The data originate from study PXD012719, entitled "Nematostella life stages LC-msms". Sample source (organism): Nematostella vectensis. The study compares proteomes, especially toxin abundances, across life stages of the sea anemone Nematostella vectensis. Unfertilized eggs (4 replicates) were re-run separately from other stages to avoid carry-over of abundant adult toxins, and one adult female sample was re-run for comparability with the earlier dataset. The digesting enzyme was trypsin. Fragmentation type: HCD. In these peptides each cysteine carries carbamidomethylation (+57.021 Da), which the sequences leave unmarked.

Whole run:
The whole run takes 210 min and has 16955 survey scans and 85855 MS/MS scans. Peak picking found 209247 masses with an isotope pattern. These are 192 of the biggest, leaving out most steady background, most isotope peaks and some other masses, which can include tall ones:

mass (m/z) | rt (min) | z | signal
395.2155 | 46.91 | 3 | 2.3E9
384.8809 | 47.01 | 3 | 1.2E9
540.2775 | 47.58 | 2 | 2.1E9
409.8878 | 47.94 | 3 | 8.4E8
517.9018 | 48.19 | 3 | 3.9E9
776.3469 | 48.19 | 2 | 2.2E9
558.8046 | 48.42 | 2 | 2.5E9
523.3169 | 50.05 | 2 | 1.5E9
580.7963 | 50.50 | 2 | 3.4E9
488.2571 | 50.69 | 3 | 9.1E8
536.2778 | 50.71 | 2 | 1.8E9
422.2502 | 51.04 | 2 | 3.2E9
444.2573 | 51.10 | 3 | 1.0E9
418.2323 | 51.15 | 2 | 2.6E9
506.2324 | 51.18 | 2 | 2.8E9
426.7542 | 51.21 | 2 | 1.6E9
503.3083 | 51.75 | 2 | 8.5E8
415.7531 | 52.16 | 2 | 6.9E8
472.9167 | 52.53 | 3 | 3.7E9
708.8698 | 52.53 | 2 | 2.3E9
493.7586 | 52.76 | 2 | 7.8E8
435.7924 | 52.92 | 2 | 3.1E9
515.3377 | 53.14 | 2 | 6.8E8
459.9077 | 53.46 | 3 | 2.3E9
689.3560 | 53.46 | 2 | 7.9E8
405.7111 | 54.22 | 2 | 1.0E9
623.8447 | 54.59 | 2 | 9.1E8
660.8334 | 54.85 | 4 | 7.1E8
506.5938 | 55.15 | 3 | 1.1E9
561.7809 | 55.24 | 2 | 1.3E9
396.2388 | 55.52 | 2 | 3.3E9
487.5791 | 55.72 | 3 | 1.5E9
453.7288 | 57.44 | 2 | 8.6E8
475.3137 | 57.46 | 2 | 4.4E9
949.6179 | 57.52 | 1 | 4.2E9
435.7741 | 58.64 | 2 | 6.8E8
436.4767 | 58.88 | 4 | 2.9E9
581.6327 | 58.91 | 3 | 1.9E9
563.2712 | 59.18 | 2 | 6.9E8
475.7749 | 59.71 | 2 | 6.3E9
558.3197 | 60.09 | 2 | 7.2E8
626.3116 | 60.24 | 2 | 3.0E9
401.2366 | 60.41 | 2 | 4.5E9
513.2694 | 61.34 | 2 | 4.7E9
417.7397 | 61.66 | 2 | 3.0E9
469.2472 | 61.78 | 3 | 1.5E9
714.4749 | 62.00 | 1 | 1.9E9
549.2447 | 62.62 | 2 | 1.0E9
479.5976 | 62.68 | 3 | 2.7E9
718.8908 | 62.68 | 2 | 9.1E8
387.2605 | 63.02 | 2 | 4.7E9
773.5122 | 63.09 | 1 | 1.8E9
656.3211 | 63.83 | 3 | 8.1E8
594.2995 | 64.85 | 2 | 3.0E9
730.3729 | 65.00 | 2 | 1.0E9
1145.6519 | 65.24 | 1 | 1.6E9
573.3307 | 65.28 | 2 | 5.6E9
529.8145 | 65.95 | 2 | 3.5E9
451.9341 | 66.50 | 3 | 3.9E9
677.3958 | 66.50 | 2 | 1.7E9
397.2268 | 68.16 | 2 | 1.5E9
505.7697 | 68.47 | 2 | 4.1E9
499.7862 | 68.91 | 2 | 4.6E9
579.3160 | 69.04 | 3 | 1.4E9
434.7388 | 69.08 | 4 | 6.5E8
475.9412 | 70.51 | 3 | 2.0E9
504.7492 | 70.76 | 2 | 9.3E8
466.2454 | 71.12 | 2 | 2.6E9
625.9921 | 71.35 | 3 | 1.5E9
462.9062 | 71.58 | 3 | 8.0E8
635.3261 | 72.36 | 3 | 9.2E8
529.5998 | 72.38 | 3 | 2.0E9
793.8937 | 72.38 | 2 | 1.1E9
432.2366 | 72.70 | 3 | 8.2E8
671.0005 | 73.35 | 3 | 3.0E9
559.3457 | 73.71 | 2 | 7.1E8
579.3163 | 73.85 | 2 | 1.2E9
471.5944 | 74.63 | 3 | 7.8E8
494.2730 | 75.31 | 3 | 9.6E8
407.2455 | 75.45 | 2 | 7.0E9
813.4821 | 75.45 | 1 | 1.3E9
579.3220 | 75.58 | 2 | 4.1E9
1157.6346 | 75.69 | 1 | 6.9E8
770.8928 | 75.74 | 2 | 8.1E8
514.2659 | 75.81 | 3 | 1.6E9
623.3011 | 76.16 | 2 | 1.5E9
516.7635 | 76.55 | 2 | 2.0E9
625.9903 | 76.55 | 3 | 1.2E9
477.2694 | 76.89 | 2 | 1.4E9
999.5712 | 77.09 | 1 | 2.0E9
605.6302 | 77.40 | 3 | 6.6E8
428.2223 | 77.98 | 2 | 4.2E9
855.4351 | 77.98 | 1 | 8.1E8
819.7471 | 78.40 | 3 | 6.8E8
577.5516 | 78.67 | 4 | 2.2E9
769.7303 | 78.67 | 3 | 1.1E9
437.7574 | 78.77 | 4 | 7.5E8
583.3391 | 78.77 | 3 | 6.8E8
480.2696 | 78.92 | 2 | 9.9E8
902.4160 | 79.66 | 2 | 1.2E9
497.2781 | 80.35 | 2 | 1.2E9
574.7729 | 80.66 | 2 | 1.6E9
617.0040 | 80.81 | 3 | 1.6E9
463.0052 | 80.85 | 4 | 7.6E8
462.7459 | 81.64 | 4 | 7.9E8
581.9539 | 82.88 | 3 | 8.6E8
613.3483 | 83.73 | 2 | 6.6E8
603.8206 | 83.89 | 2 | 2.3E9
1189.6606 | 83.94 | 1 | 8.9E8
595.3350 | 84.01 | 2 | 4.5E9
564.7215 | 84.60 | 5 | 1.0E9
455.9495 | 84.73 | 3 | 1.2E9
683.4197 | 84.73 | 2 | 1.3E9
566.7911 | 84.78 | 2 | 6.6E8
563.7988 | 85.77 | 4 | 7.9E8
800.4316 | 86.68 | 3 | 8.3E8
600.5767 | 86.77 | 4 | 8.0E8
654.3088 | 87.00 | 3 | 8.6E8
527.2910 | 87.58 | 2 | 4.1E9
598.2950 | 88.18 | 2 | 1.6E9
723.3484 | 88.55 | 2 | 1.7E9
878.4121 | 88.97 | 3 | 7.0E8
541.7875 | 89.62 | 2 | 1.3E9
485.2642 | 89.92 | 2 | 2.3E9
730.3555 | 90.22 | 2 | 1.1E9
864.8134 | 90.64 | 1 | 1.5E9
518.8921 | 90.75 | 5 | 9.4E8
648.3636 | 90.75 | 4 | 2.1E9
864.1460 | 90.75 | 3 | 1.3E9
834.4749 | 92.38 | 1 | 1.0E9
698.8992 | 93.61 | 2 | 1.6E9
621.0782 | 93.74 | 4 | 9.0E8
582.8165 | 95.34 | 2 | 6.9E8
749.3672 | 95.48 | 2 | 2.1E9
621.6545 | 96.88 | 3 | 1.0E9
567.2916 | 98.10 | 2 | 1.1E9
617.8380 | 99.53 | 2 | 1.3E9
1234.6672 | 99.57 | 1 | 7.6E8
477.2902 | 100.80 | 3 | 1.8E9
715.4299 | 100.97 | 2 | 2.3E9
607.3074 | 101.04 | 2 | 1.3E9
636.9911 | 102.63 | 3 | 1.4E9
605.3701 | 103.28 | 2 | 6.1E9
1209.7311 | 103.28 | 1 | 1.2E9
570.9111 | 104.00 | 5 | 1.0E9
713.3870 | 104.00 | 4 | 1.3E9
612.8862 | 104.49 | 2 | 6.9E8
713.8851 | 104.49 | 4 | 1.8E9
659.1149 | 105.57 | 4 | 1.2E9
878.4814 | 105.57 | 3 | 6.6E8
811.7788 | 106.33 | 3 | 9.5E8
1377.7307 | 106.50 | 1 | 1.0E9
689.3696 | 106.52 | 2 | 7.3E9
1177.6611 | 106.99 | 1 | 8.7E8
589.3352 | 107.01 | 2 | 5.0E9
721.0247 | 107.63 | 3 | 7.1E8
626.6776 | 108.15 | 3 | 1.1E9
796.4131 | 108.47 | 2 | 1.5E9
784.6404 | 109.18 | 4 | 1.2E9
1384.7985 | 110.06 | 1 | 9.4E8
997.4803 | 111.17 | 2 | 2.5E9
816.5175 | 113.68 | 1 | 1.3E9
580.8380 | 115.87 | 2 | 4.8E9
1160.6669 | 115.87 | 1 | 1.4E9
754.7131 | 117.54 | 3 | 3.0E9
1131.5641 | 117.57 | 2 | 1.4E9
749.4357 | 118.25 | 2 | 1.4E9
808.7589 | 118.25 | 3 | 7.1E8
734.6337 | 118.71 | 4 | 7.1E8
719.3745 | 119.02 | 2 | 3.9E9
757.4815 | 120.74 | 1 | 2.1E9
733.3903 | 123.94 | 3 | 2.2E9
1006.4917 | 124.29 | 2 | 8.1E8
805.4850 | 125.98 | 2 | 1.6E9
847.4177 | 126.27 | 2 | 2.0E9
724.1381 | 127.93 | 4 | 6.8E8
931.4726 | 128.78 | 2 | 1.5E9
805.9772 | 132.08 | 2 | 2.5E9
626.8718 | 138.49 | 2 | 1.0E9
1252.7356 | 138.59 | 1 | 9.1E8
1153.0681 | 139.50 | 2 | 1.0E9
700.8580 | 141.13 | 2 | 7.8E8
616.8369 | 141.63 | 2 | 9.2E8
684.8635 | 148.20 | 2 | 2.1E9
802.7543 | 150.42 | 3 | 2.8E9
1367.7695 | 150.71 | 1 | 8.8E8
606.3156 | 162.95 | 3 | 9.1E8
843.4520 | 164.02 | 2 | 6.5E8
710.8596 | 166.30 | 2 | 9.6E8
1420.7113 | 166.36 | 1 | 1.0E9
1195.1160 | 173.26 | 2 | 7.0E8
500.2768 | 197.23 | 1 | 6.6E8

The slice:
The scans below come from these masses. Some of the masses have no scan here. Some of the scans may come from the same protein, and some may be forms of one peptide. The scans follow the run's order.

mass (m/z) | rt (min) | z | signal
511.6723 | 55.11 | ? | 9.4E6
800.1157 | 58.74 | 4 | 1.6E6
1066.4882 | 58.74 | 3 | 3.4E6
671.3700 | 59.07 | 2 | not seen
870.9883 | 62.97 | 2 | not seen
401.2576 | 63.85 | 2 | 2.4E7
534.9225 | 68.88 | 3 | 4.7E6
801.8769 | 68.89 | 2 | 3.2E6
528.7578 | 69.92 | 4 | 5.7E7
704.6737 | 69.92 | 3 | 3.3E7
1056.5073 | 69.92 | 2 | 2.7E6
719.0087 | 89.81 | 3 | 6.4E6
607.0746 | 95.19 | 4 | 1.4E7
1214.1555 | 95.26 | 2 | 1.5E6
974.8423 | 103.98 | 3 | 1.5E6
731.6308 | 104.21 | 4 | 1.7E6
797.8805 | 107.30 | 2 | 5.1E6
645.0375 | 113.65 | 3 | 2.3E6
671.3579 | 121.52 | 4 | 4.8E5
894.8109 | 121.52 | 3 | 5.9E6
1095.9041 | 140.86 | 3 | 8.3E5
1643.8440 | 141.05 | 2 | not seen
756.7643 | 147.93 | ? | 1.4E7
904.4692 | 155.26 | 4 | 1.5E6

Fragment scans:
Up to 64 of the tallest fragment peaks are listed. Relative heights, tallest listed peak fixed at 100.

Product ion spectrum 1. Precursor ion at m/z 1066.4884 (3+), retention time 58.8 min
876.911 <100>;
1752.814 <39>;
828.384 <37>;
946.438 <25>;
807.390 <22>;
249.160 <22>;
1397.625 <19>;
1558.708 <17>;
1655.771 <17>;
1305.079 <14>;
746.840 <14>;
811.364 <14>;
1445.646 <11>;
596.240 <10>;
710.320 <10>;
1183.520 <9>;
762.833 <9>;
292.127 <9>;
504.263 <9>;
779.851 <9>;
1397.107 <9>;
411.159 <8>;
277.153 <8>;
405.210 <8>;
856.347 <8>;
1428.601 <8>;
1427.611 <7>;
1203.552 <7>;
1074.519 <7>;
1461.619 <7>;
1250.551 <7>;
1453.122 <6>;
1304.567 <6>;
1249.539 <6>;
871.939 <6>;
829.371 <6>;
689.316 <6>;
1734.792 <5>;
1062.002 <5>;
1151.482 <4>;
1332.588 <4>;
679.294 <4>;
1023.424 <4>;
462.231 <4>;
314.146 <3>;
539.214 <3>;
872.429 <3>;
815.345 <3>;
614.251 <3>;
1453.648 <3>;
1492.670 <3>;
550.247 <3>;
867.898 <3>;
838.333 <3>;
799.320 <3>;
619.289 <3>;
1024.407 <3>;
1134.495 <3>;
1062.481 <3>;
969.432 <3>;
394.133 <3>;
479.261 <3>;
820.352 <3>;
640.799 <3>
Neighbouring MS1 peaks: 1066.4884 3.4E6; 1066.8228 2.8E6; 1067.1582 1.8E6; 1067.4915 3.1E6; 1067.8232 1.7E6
Best match: LYQGQGGQGGEGGAGGAPPPEEEKPTEDKDEL (prob. 90%)
From: Endoplasmic reticulum chaperone BIP (NEMVEDRAFT_v1g216823, A7SSL5)
Annotation:
249.160	a2
277.153	b2
292.127	YQ internal
314.146	QGQ internal
405.210	b3
462.231	b4
504.263	y4
550.247	PPPEE internal
619.289	y5
779.851	y13^2+
828.384	y14^2+
867.898	y15-18^2+
876.911	y15^2+
946.438	b10
969.432	y18^2+
1062.002	y21^2+
1074.519	y9
1183.520	y24^2+
1203.552	y10
1304.567	y27^2+
1305.079	y27^2+ 13C
1332.588	y11
1397.107	y29^2+
1427.611	b17-18
1428.601	b17-17
1445.646	b17
1558.708	y13
1655.771	y14
1734.792	y15-18
1752.814	y15

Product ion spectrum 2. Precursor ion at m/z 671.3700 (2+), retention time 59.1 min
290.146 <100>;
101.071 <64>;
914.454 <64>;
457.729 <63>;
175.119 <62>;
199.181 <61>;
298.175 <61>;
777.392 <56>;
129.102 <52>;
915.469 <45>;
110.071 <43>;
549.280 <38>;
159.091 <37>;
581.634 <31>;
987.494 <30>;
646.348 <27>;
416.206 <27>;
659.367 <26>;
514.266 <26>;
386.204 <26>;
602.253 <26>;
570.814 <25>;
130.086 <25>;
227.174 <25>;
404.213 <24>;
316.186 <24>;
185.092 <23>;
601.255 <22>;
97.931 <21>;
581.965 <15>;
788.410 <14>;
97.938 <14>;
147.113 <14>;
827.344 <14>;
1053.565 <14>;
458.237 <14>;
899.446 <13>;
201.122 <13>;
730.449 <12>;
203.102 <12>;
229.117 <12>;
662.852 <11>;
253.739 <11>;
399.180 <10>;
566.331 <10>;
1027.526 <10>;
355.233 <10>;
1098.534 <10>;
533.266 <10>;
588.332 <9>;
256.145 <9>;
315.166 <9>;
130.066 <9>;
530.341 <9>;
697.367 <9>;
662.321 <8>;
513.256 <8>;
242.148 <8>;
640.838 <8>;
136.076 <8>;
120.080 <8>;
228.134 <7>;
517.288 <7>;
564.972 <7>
Best match: LLQAQEAAIEQK (prob. 99%)
From: Protein MAK10 homolog (NEMVEDRAFT_v1g138156, A7SYP2)
Annotation:
101.071	immonium Q
129.102	y1-18
130.086	y1-17
147.113	y1
199.181	a2
227.174	b2
355.233	b3
386.204	y3-18
404.213	y3
517.288	y4
549.280	y10-18^2+
588.332	y5
659.367	y6
662.852	p-17^2+
788.410	y7
899.446	y8-17
987.494	y9
1098.534	y10-17

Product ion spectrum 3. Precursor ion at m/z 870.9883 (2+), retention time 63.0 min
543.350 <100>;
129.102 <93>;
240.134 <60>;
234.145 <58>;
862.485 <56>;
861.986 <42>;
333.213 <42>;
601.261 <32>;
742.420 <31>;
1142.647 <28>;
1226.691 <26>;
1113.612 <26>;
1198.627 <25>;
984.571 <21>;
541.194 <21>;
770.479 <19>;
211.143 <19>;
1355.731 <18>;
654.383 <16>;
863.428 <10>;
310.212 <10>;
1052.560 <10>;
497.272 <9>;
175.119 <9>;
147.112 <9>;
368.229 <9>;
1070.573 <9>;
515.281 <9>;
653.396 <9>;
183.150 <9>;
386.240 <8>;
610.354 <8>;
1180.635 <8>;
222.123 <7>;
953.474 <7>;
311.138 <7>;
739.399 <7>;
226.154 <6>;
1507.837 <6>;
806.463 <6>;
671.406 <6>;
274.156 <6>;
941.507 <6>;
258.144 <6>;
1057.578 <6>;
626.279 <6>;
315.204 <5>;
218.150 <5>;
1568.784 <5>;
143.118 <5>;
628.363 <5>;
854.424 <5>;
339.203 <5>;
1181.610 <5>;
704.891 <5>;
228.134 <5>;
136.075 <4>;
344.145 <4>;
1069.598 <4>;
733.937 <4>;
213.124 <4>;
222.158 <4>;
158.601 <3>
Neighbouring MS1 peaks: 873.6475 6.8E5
Best match: EKKELEDVVQPIVSK (prob. 99%)
From: Endoplasmic reticulum chaperone BIP (NEMVEDRAFT_v1g216823, A7SSL5)
Annotation:
129.102	y1-18
147.112	y1
183.150	PI-28 internal
211.143	PI internal
228.134	VQ internal
234.145	y2
240.134	b2-18
258.144	b2
310.212	PIV internal
315.204	y3-18
333.213	y3
339.203	QPI internal
344.145	EDV internal
368.229	b3-18
386.240	b3
497.272	b4-18
515.281	b4
543.350	y5
610.354	b5-18
628.363	b5
653.396	y6-18
654.383	y6-17
671.406	y6
704.891	b12^2+
739.399	b6-18
742.420	y13^2+
770.479	y7
806.463	y14^2+
854.424	b7-18
861.986	p-18^2+
862.485	p-17^2+
984.571	y9
1052.560	b9-18
1070.573	b9
1113.612	y10
1181.610	b10-17
1198.627	b10
1226.691	y11
1355.731	y12
1507.837	b13

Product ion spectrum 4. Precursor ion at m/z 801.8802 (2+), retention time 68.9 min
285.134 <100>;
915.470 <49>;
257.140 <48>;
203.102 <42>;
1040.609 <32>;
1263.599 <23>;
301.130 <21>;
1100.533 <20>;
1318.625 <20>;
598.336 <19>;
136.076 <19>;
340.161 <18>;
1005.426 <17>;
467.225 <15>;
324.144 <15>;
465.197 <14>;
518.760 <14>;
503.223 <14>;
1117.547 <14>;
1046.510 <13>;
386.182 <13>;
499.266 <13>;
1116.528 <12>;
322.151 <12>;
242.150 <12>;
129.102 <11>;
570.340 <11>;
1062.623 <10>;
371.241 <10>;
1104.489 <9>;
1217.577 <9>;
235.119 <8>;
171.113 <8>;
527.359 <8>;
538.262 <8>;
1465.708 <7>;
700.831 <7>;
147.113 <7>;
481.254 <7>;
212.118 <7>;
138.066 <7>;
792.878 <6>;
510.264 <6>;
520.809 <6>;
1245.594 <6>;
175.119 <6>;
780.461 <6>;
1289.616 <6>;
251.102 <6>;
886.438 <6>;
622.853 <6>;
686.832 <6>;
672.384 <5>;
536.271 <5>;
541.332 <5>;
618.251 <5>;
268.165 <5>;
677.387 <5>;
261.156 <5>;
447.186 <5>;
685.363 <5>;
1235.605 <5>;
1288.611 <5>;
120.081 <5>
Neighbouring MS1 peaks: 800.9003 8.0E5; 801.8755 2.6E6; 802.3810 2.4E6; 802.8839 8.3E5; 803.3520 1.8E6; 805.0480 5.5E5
Best match: HFTLVSSNVDYHPS (prob. 99%)
From: Bactericidal permeability-increasing protein (NEMVEDRAFT_v1g170435, A7SGM5)
Annotation:
120.081	immonium F
136.076	immonium Y
203.102	y2
235.119	HP internal
257.140	a2
285.134	b2
301.130	YH internal
322.151	y3-18
340.161	y3
386.182	b3
481.254	b4-18
499.266	b4
503.223	y4
570.340	a5
598.336	b5
618.251	y5
685.363	b6
700.831	b12^2+
792.878	p-18^2+
886.438	b8
1005.426	y9
1100.533	b10
1104.489	y10
1217.577	y11
1235.605	a11
1245.594	b11-18
1263.599	b11
1318.625	y12

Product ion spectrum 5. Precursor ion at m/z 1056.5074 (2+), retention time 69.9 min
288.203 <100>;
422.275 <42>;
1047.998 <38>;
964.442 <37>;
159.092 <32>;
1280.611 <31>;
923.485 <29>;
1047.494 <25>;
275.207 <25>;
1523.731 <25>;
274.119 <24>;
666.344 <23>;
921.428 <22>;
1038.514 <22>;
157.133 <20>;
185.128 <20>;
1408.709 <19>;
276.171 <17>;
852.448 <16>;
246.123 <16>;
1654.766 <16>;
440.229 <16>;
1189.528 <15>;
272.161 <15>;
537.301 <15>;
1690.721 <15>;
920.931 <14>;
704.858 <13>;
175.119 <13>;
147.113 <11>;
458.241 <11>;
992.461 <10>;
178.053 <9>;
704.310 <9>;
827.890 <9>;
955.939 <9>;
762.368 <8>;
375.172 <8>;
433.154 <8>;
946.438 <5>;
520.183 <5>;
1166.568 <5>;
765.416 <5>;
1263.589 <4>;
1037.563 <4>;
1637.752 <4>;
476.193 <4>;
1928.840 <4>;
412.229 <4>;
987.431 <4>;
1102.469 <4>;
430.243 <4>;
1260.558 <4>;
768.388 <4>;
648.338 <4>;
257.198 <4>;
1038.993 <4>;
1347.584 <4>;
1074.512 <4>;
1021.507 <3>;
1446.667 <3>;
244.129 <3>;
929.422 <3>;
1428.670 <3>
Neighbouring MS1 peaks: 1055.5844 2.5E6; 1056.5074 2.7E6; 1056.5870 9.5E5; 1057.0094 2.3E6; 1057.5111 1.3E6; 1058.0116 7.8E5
Best match: AISWMDKNQDASVEDFKK (prob. 99%)
From: Endoplasmic reticulum chaperone BIP (NEMVEDRAFT_v1g216823, A7SSL5)
Annotation:
147.113	y1
157.133	a2
159.092	immonium W
185.128	b2
244.129	DK internal
246.123	SW-28 internal
257.198	y2-18
272.161	b3
274.119	SW internal
275.207	y2
276.171	FK internal
375.172	MDK internal
422.275	y3
430.243	a4
433.154	WMD internal
440.229	b4-18
458.241	b4
520.183	SWMD internal
537.301	y4
648.338	y5-18
666.344	y5
704.310	b6
704.858	y12^2+
762.368	y13^2+
765.416	y6
827.890	y14^2+
852.448	y7
920.931	y15^2+
921.428	y15^2+ 13C
923.485	y8
929.422	b8-17
946.438	b8
955.939	y16-17^2+
964.442	y16^2+
1038.514	y9
1047.494	p-18^2+
1047.998	p-17^2+
1074.512	b9
1166.568	y10
1189.528	b10
1260.558	b11
1263.589	y11-17
1280.611	y11
1347.584	b12
1408.709	y12
1428.670	b13-18
1446.667	b13
1523.731	y13
1637.752	y14-17
1654.766	y14
1690.721	b15

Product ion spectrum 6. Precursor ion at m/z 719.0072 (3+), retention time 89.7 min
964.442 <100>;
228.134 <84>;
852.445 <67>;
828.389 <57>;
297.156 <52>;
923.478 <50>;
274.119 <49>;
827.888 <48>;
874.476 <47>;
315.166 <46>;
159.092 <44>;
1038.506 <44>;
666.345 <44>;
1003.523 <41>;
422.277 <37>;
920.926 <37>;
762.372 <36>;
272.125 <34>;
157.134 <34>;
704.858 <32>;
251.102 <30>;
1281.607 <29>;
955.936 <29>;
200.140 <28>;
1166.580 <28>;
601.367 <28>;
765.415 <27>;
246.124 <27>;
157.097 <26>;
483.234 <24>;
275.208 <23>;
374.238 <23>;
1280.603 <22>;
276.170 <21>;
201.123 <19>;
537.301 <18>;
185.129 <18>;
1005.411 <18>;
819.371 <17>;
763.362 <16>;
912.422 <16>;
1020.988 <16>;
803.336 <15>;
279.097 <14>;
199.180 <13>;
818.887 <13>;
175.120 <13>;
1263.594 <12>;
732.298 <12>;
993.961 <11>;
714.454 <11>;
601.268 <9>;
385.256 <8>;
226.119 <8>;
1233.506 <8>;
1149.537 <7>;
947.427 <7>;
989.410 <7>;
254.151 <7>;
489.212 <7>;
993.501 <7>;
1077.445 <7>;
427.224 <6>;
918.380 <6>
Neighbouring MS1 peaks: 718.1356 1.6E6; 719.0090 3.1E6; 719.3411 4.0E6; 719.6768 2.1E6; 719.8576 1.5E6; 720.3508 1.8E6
Compared with scan 5, the neutral mass is about 43.00 Da heavier. Recurring here: that scan's y9, y10, y11, y12^2+, y13^2+, y14^2+, y15^2+ and y16^2+. Moved by the same mass: scan 5's b2 to 228.134, b3 to 315.166.
Best match: [+43.0058]-AISWMDKNQDASVEDFKK (prob. 90%)
From: Endoplasmic reticulum chaperone BIP (NEMVEDRAFT_v1g216823, A7SSL5)
Annotation:
159.092	immonium W
200.140	a2
201.123	IS internal
228.134	b2
246.124	SW-28 internal
274.119	SW internal
275.208	y2
276.170	FK internal
297.156	b3-18
315.166	b3
422.277	y3
483.234	b4-18
489.212	MDKN internal
537.301	y4
666.345	y5
704.858	y12^2+
762.372	y13^2+
765.415	y6
818.887	y14-18^2+
819.371	y14-17^2+
827.888	y14^2+
828.389	y14^2+ 13C
852.445	y7
912.422	y15-17^2+
920.926	y15^2+
923.478	y8
955.936	y16-17^2+
964.442	y16^2+
1020.988	y17^2+
1038.506	y9
1149.537	y10-17
1166.580	y10
1263.594	y11-17
1280.603	y11
1281.607	y11 13C

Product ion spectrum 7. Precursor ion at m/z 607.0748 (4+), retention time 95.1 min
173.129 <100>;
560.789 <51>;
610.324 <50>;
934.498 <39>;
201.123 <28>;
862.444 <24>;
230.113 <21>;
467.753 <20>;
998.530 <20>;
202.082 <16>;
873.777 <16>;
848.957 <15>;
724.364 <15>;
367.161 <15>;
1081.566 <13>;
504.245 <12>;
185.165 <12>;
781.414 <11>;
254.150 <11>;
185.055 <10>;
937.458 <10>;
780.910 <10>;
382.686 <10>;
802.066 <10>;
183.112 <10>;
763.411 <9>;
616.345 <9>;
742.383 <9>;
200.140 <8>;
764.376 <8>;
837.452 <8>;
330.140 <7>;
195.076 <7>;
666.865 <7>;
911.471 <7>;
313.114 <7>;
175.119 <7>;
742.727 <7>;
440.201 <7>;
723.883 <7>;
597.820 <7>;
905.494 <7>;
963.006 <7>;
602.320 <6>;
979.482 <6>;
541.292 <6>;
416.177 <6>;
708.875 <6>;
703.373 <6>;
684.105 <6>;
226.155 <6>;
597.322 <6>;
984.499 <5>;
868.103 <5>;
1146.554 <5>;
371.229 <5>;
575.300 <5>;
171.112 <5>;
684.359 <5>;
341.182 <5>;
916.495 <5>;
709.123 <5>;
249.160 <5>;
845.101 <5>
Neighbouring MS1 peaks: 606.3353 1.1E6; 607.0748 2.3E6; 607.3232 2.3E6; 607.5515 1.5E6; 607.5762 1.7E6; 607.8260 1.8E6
Best match: TVTQADLPKDFKFPLNTNTFK (prob. 99%)
From: Bactericidal permeability-increasing protein (NEMVEDRAFT_v1g170435, A7SGM5)
Annotation:
173.129	a2
183.112	b2-18
201.123	b2
226.155	PK internal
230.113	TQ internal
330.140	NTN internal
341.182	PKD internal
416.177	TQAD internal
467.753	y8^2+
541.292	y9^2+
610.324	y5
616.345	PKDFK internal
724.364	y6
742.383	y19^3+
763.411	PKDFKF internal
837.452	y7
848.957	y14^2+
905.494	y15^2+
916.495	y8-18
934.498	y8
963.006	y16^2+
998.530	y17^2+
1081.566	y9

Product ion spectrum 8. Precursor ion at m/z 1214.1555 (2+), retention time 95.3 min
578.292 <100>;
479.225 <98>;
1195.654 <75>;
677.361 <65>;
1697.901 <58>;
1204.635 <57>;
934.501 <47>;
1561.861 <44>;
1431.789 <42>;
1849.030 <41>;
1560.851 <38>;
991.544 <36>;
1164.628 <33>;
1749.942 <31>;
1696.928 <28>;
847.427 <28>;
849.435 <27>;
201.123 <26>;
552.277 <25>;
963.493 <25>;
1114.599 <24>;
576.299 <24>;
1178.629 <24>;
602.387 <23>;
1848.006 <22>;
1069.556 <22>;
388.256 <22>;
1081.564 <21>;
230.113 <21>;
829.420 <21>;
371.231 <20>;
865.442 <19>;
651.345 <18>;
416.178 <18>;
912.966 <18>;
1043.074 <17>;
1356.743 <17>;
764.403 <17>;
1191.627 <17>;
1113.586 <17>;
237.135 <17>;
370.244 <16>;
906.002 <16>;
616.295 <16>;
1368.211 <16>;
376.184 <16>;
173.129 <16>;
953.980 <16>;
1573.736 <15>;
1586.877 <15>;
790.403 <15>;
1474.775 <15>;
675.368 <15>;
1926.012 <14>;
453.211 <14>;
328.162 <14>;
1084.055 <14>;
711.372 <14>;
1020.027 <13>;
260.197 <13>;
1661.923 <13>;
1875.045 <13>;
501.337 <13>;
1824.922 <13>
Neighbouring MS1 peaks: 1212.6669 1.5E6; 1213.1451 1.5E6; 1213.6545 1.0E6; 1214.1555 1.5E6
Best match: TVTQADLPKDFKFPLNTNTFK selected as M+2 (prob. 55%)
From: Bactericidal permeability-increasing protein (NEMVEDRAFT_v1g170435, A7SGM5), if the peptide is right
Annotation:
173.129	a2
201.123	b2
616.295	b6
711.372	b7-18
934.501	y8
1069.556	b10
1081.564	y9
1204.635	p-17^2+
1356.743	y11
1474.775	b13-17
1696.928	y14

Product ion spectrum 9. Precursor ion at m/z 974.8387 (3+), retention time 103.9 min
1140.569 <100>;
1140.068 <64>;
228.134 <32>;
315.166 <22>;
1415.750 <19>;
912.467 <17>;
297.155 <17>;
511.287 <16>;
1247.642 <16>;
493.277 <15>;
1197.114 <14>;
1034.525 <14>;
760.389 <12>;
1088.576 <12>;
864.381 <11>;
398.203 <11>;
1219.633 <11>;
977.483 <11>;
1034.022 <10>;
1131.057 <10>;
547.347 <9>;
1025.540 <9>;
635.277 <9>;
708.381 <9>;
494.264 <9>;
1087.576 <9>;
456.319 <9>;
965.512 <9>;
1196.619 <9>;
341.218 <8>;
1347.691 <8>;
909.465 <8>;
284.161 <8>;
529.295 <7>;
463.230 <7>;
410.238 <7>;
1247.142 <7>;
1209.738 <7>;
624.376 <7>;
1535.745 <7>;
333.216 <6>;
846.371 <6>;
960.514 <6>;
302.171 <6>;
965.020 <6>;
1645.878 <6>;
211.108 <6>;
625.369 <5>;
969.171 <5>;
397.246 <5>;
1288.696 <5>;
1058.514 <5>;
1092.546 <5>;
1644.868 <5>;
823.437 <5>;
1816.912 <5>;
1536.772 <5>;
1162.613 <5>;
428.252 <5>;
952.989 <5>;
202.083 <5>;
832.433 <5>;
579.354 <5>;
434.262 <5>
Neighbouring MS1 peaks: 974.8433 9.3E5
Best match: LNSLTIPDIHGDAGTPVGHISYDLTSVK selected as M+2 (prob. 99%)
From: Bactericidal permeability-increasing protein (NEMVEDRAFT_v1g170435, A7SGM5)
Annotation:
202.083	NS internal
211.108	b2-17
228.134	b2
284.161	SLT-18 internal
297.155	b3-18
302.171	SLT internal
315.166	b3
333.216	y3
410.238	b4-18
428.252	b4
434.262	y4
463.230	PDIH internal
511.287	b5-18
529.295	b5
547.347	y5
624.376	b6-18
635.277	PDIHGD internal
708.381	y13^2+
912.467	y8
977.483	y19^2+
1025.540	y9
1034.022	y20^2+
1034.525	y20^2+ 13C
1087.576	b10-17
1088.576	b10-17 13C
1131.057	y22-18^2+
1140.068	y22^2+
1140.569	y22^2+ 13C
1162.613	y10
1196.619	y23^2+
1197.114	y23^2+ 13C
1219.633	y11
1247.142	y24^2+
1247.642	y24^2+ 13C
1347.691	b13
1415.750	y13
1644.868	y16
1645.878	y16 13C
1816.912	y18

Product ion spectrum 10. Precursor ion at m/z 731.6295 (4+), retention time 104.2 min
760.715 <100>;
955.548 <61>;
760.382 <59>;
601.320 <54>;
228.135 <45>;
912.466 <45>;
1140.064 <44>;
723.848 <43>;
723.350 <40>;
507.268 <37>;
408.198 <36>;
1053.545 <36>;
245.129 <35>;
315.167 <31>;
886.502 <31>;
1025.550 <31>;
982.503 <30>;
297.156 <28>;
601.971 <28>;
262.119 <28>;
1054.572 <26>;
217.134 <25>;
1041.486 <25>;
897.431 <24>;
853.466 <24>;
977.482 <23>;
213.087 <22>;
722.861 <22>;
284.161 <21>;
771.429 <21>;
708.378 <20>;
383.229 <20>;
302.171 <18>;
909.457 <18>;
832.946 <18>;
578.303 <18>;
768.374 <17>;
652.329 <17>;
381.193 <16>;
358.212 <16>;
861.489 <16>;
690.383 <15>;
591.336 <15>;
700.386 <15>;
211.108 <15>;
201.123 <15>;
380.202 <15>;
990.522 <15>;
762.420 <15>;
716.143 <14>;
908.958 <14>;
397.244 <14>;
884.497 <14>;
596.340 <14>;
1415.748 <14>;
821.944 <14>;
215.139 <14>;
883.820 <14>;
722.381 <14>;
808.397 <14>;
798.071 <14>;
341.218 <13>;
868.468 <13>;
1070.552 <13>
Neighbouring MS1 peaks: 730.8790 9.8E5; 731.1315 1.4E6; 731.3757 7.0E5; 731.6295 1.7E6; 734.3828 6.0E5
Best match: LNSLTIPDIHGDAGTPVGHISYDLTSVK selected as M+3 (prob. 90%)
From: Bactericidal permeability-increasing protein (NEMVEDRAFT_v1g170435, A7SGM5)
Annotation:
211.108	b2-17
228.135	b2
284.161	SLT-18 internal
297.156	b3-18
302.171	SLT internal
315.167	b3
601.320	y11-18^2+
708.378	y13^2+
760.382	y22^3+
760.715	y22^3+ 13C
798.071	y23^3+
808.397	y7-17
908.958	y18^2+
909.457	y18^2+ 13C
912.466	y8
977.482	y19^2+
1025.550	y9
1140.064	y22^2+
1415.748	y13

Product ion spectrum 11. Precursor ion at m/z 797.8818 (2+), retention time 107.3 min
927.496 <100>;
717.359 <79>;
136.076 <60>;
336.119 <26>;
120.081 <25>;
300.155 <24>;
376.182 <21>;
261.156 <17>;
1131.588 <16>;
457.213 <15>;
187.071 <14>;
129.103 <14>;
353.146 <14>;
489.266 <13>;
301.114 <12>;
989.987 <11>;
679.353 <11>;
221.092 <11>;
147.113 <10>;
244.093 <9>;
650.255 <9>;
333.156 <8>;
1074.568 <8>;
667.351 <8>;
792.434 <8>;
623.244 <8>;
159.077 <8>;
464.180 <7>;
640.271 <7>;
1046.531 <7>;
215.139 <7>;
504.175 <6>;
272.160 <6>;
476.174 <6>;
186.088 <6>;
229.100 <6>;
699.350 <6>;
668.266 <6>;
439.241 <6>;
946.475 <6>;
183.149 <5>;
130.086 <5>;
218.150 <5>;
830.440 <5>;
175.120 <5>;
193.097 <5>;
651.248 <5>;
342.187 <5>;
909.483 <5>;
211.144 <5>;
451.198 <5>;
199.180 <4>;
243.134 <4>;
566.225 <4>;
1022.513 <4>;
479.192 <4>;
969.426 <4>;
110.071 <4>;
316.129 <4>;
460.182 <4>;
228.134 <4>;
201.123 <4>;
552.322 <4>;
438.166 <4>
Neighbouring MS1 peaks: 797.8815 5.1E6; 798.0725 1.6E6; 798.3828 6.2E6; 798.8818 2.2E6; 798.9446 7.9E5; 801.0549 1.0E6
Best match: YGDQGFPLPMIDGGK (prob. 99%)
From: Bactericidal permeability-increasing protein (NEMVEDRAFT_v1g170435, A7SGM5)
Annotation:
120.081	immonium F
129.103	y1-18
130.086	y1-17
136.076	immonium Y
147.113	y1
183.149	PL-28 internal
186.088	QG internal
193.097	a2
211.144	PL internal
221.092	b2
229.100	PM internal
244.093	DQ internal
261.156	y3
301.114	GDQ internal
333.156	QGF internal
336.119	b3
342.187	LPM internal
376.182	y4
439.241	PLPM internal
457.213	PMID internal
464.180	b4
489.266	y5
504.175	b5-17
552.322	PLPMI internal
640.271	a6
650.255	b6-18
667.351	PLPMID internal
668.266	b6
699.350	y7-18
717.359	y7
830.440	y8
909.483	y9-18
927.496	y9
1074.568	y10
1131.588	y11

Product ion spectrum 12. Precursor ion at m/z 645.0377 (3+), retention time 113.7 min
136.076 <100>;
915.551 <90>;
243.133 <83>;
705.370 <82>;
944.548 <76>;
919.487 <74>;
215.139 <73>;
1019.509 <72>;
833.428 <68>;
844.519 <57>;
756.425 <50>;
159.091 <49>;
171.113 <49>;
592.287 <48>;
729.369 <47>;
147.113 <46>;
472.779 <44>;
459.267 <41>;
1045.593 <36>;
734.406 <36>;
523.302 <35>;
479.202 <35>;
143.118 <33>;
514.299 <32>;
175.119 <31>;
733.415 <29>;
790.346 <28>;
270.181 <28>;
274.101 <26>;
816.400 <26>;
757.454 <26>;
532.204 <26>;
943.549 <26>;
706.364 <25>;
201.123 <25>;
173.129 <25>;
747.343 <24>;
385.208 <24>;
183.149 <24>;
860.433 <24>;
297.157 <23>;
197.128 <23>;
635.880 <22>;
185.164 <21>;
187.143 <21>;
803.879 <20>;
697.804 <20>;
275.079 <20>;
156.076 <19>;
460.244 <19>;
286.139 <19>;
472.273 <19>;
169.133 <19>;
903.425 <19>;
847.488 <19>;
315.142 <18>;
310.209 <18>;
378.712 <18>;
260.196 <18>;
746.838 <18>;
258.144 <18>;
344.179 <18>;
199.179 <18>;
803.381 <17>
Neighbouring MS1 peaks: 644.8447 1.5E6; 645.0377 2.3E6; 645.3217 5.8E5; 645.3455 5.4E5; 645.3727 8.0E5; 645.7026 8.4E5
Best match: LTDKGLQYVASIGVEVLK (prob. 90%)
From: Bactericidal permeability-increasing protein (NEMVEDRAFT_v1g170435, A7SGM5)
Annotation:
136.076	immonium Y
147.113	y1
187.143	a2
197.128	b2-18
215.139	b2
258.144	b5^2+
260.196	y2
286.139	GVE internal
378.712	b7^2+
385.208	GVEV internal
460.244	b8^2+
756.425	b7
844.519	y8
915.551	y9
919.487	b8
Probably mixed in: GLVWQLLCGSR, charge 2, m/z 644.85; its peaks: b2 171.113, y1 175.119, b3 270.181, y4 479.202, y5 592.287, y6 705.370, y7 833.428, y8 1019.509

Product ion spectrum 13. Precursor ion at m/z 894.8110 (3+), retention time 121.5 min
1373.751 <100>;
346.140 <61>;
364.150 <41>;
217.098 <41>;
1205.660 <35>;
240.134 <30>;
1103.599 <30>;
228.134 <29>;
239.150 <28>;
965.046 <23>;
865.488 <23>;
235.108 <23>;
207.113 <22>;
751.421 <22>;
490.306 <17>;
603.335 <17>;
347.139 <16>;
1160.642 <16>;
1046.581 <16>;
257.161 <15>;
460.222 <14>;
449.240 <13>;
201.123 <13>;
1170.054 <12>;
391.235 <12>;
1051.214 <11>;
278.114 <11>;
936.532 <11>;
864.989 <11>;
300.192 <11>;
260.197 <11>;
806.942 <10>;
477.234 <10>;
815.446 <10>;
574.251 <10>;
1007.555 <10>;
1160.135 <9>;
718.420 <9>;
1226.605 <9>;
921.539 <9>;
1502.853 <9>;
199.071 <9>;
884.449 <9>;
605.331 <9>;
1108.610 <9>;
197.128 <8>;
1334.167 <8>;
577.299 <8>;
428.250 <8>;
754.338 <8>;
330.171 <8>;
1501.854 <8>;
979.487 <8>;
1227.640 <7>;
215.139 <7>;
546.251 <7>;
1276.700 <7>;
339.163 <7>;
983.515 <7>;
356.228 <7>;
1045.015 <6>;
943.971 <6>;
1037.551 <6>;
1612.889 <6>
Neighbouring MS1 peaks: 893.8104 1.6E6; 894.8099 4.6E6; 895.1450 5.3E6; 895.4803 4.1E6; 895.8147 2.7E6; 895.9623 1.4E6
Best match: FSEINYSLVQKPAPTAAFLDVMIK (prob. 99%)
From: Bactericidal permeability-increasing protein (NEMVEDRAFT_v1g170435, A7SGM5)
Annotation:
201.123	SL internal
207.113	a2
217.098	b2-18
228.134	IN internal
235.108	b2
257.161	QK internal
260.197	y2
278.114	NY internal
300.192	SLV internal
346.140	b3-18
356.228	VQK internal
364.150	b3
391.235	y3
428.250	SLVQ internal
449.240	a4
477.234	b4
490.306	y4
574.251	b5-17
603.335	y11^2+
605.331	y5
718.420	y6
751.421	y14^2+
754.338	b6
806.942	y15-17^2+
815.446	y15^2+
864.989	y16^2+
865.488	y7
921.539	y17^2+
936.532	y8
965.046	y18^2+
1007.555	y9
1046.581	y19^2+
1103.599	y20^2+
1108.610	y10
1160.135	y21^2+
1160.642	y21^2+ 13C
1205.660	y11
1276.700	y12
1373.751	y13
1501.854	y14
1502.853	y14 13C
1612.889	y15-17

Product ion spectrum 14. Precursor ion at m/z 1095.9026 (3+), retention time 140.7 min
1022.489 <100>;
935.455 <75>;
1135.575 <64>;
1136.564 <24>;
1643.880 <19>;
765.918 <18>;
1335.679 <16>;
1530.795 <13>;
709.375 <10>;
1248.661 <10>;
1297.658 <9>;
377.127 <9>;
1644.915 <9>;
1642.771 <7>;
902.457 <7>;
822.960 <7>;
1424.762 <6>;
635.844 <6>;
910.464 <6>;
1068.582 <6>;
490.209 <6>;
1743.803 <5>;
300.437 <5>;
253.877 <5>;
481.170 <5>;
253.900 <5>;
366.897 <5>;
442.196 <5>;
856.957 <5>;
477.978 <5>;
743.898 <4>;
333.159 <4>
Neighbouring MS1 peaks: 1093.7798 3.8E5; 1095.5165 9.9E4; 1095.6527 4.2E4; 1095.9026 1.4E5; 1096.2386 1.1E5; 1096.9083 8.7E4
Best match: LRPLSYPQTDVFLICFSLISPASYENVR (prob. 90%)
From: Ras-related C3 botulinum toxin substrate 1 (NEMVEDRAFT_v1g244319, A7SCK6)
Annotation:
442.196	PQTD internal
635.844	b11^2+
709.375	b12^2+
765.918	b13^2+
935.455	y8
1022.489	y9
1135.575	y10
1248.661	y11
1335.679	y12
1642.771	y14

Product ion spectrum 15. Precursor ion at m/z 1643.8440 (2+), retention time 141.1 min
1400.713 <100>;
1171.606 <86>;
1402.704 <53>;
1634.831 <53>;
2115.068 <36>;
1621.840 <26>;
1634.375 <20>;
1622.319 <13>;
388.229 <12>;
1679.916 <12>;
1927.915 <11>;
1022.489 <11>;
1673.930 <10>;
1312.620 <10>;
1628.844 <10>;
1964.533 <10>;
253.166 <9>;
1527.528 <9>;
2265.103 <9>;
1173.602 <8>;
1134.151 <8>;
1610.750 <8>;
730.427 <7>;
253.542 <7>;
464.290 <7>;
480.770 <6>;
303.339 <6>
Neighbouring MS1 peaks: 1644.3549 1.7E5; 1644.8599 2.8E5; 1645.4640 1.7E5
Best match: LRPLSYPQTDVFLICFSLISPASYENVR selected as M+1 (prob. 60%)
From: Ras-related C3 botulinum toxin substrate 1 (NEMVEDRAFT_v1g244319, A7SCK6), if the peptide is right
Annotation:
253.166	b2-17
388.229	y3
730.427	b6
1022.489	y9
1171.606	b10
1400.713	b12-17
1634.831	p-17^2+
2115.068	y18

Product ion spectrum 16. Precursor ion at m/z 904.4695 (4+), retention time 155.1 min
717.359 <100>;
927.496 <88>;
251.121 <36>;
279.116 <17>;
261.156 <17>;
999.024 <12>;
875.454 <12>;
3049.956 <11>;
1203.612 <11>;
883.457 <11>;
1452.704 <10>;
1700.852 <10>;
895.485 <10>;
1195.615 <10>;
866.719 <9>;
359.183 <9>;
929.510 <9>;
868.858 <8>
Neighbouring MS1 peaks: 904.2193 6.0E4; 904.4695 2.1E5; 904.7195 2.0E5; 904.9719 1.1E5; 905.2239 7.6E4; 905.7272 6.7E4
Best match: MFLNSFVDKLIINELNKYGDQGFPLPMIDGGK selected as M+1 (prob. 55%)
From: Bactericidal permeability-increasing protein (NEMVEDRAFT_v1g170435, A7SGM5), if the peptide is right
Annotation:
251.121	a2
261.156	y3
279.116	b2
359.183	y7^2+
717.359	y7
927.496	y9
1195.615	b10

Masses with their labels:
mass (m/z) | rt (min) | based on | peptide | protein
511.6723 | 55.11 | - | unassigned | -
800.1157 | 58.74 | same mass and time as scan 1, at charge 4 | LYQGQGGQGGEGGAGGAPPPEEEKPTEDKDEL | Endoplasmic reticulum chaperone BIP (A7SSL5)
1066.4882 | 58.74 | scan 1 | LYQGQGGQGGEGGAGGAPPPEEEKPTEDKDEL | Endoplasmic reticulum chaperone BIP (A7SSL5)
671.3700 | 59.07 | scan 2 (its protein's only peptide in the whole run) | LLQAQEAAIEQK | Protein MAK10 homolog (A7SYP2) (rests on one peptide)
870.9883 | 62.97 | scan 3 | EKKELEDVVQPIVSK | Endoplasmic reticulum chaperone BIP (A7SSL5)
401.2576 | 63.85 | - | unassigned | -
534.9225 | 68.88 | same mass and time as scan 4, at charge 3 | HFTLVSSNVDYHPS | Bactericidal permeability-increasing protein (A7SGM5)
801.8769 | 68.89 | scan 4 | HFTLVSSNVDYHPS | Bactericidal permeability-increasing protein (A7SGM5)
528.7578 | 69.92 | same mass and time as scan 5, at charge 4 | AISWMDKNQDASVEDFKK | Endoplasmic reticulum chaperone BIP (A7SSL5)
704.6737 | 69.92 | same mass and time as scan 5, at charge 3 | AISWMDKNQDASVEDFKK | Endoplasmic reticulum chaperone BIP (A7SSL5)
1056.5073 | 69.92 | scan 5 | AISWMDKNQDASVEDFKK | Endoplasmic reticulum chaperone BIP (A7SSL5)
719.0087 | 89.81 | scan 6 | [+43.0058]-AISWMDKNQDASVEDFKK | Endoplasmic reticulum chaperone BIP (A7SSL5)
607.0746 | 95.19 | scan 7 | TVTQADLPKDFKFPLNTNTFK | Bactericidal permeability-increasing protein (A7SGM5)
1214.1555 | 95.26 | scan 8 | TVTQADLPKDFKFPLNTNTFK selected as M+2 (uncertain) | Bactericidal permeability-increasing protein (A7SGM5), if the peptide is right
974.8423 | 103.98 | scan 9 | LNSLTIPDIHGDAGTPVGHISYDLTSVK selected as M+2 | Bactericidal permeability-increasing protein (A7SGM5)
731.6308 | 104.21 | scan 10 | LNSLTIPDIHGDAGTPVGHISYDLTSVK selected as M+3 | Bactericidal permeability-increasing protein (A7SGM5)
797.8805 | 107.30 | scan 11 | YGDQGFPLPMIDGGK | Bactericidal permeability-increasing protein (A7SGM5)
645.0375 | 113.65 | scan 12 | LTDKGLQYVASIGVEVLK | Bactericidal permeability-increasing protein (A7SGM5)
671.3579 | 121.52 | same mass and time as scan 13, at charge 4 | FSEINYSLVQKPAPTAAFLDVMIK | Bactericidal permeability-increasing protein (A7SGM5)
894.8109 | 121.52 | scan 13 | FSEINYSLVQKPAPTAAFLDVMIK | Bactericidal permeability-increasing protein (A7SGM5)
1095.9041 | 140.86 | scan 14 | LRPLSYPQTDVFLICFSLISPASYENVR | Ras-related C3 botulinum toxin substrate 1 (A7SCK6)
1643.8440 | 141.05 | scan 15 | LRPLSYPQTDVFLICFSLISPASYENVR selected as M+1 (uncertain) | Ras-related C3 botulinum toxin substrate 1 (A7SCK6), if the peptide is right
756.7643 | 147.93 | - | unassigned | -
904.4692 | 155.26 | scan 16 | MFLNSFVDKLIINELNKYGDQGFPLPMIDGGK selected as M+1 (uncertain) | Bactericidal permeability-increasing protein (A7SGM5), if the peptide is right

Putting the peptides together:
- Scans 1, 3, 5 and 6: 3 peptides of Endoplasmic reticulum chaperone BIP (NEMVEDRAFT_v1g216823, A7SSL5). These scans cover residues 605-669 of its 669 residues.
- Scans 4, 7, 9, 10, 11, 12 and 13: 6 peptides of Bactericidal permeability-increasing protein (NEMVEDRAFT_v1g170435, A7SGM5). These scans cover residues 28-45, 48-75, 221-244, 298-318, 441-455 and 466-479 of its 500 residues. Scans 8 and 16 may belong here too.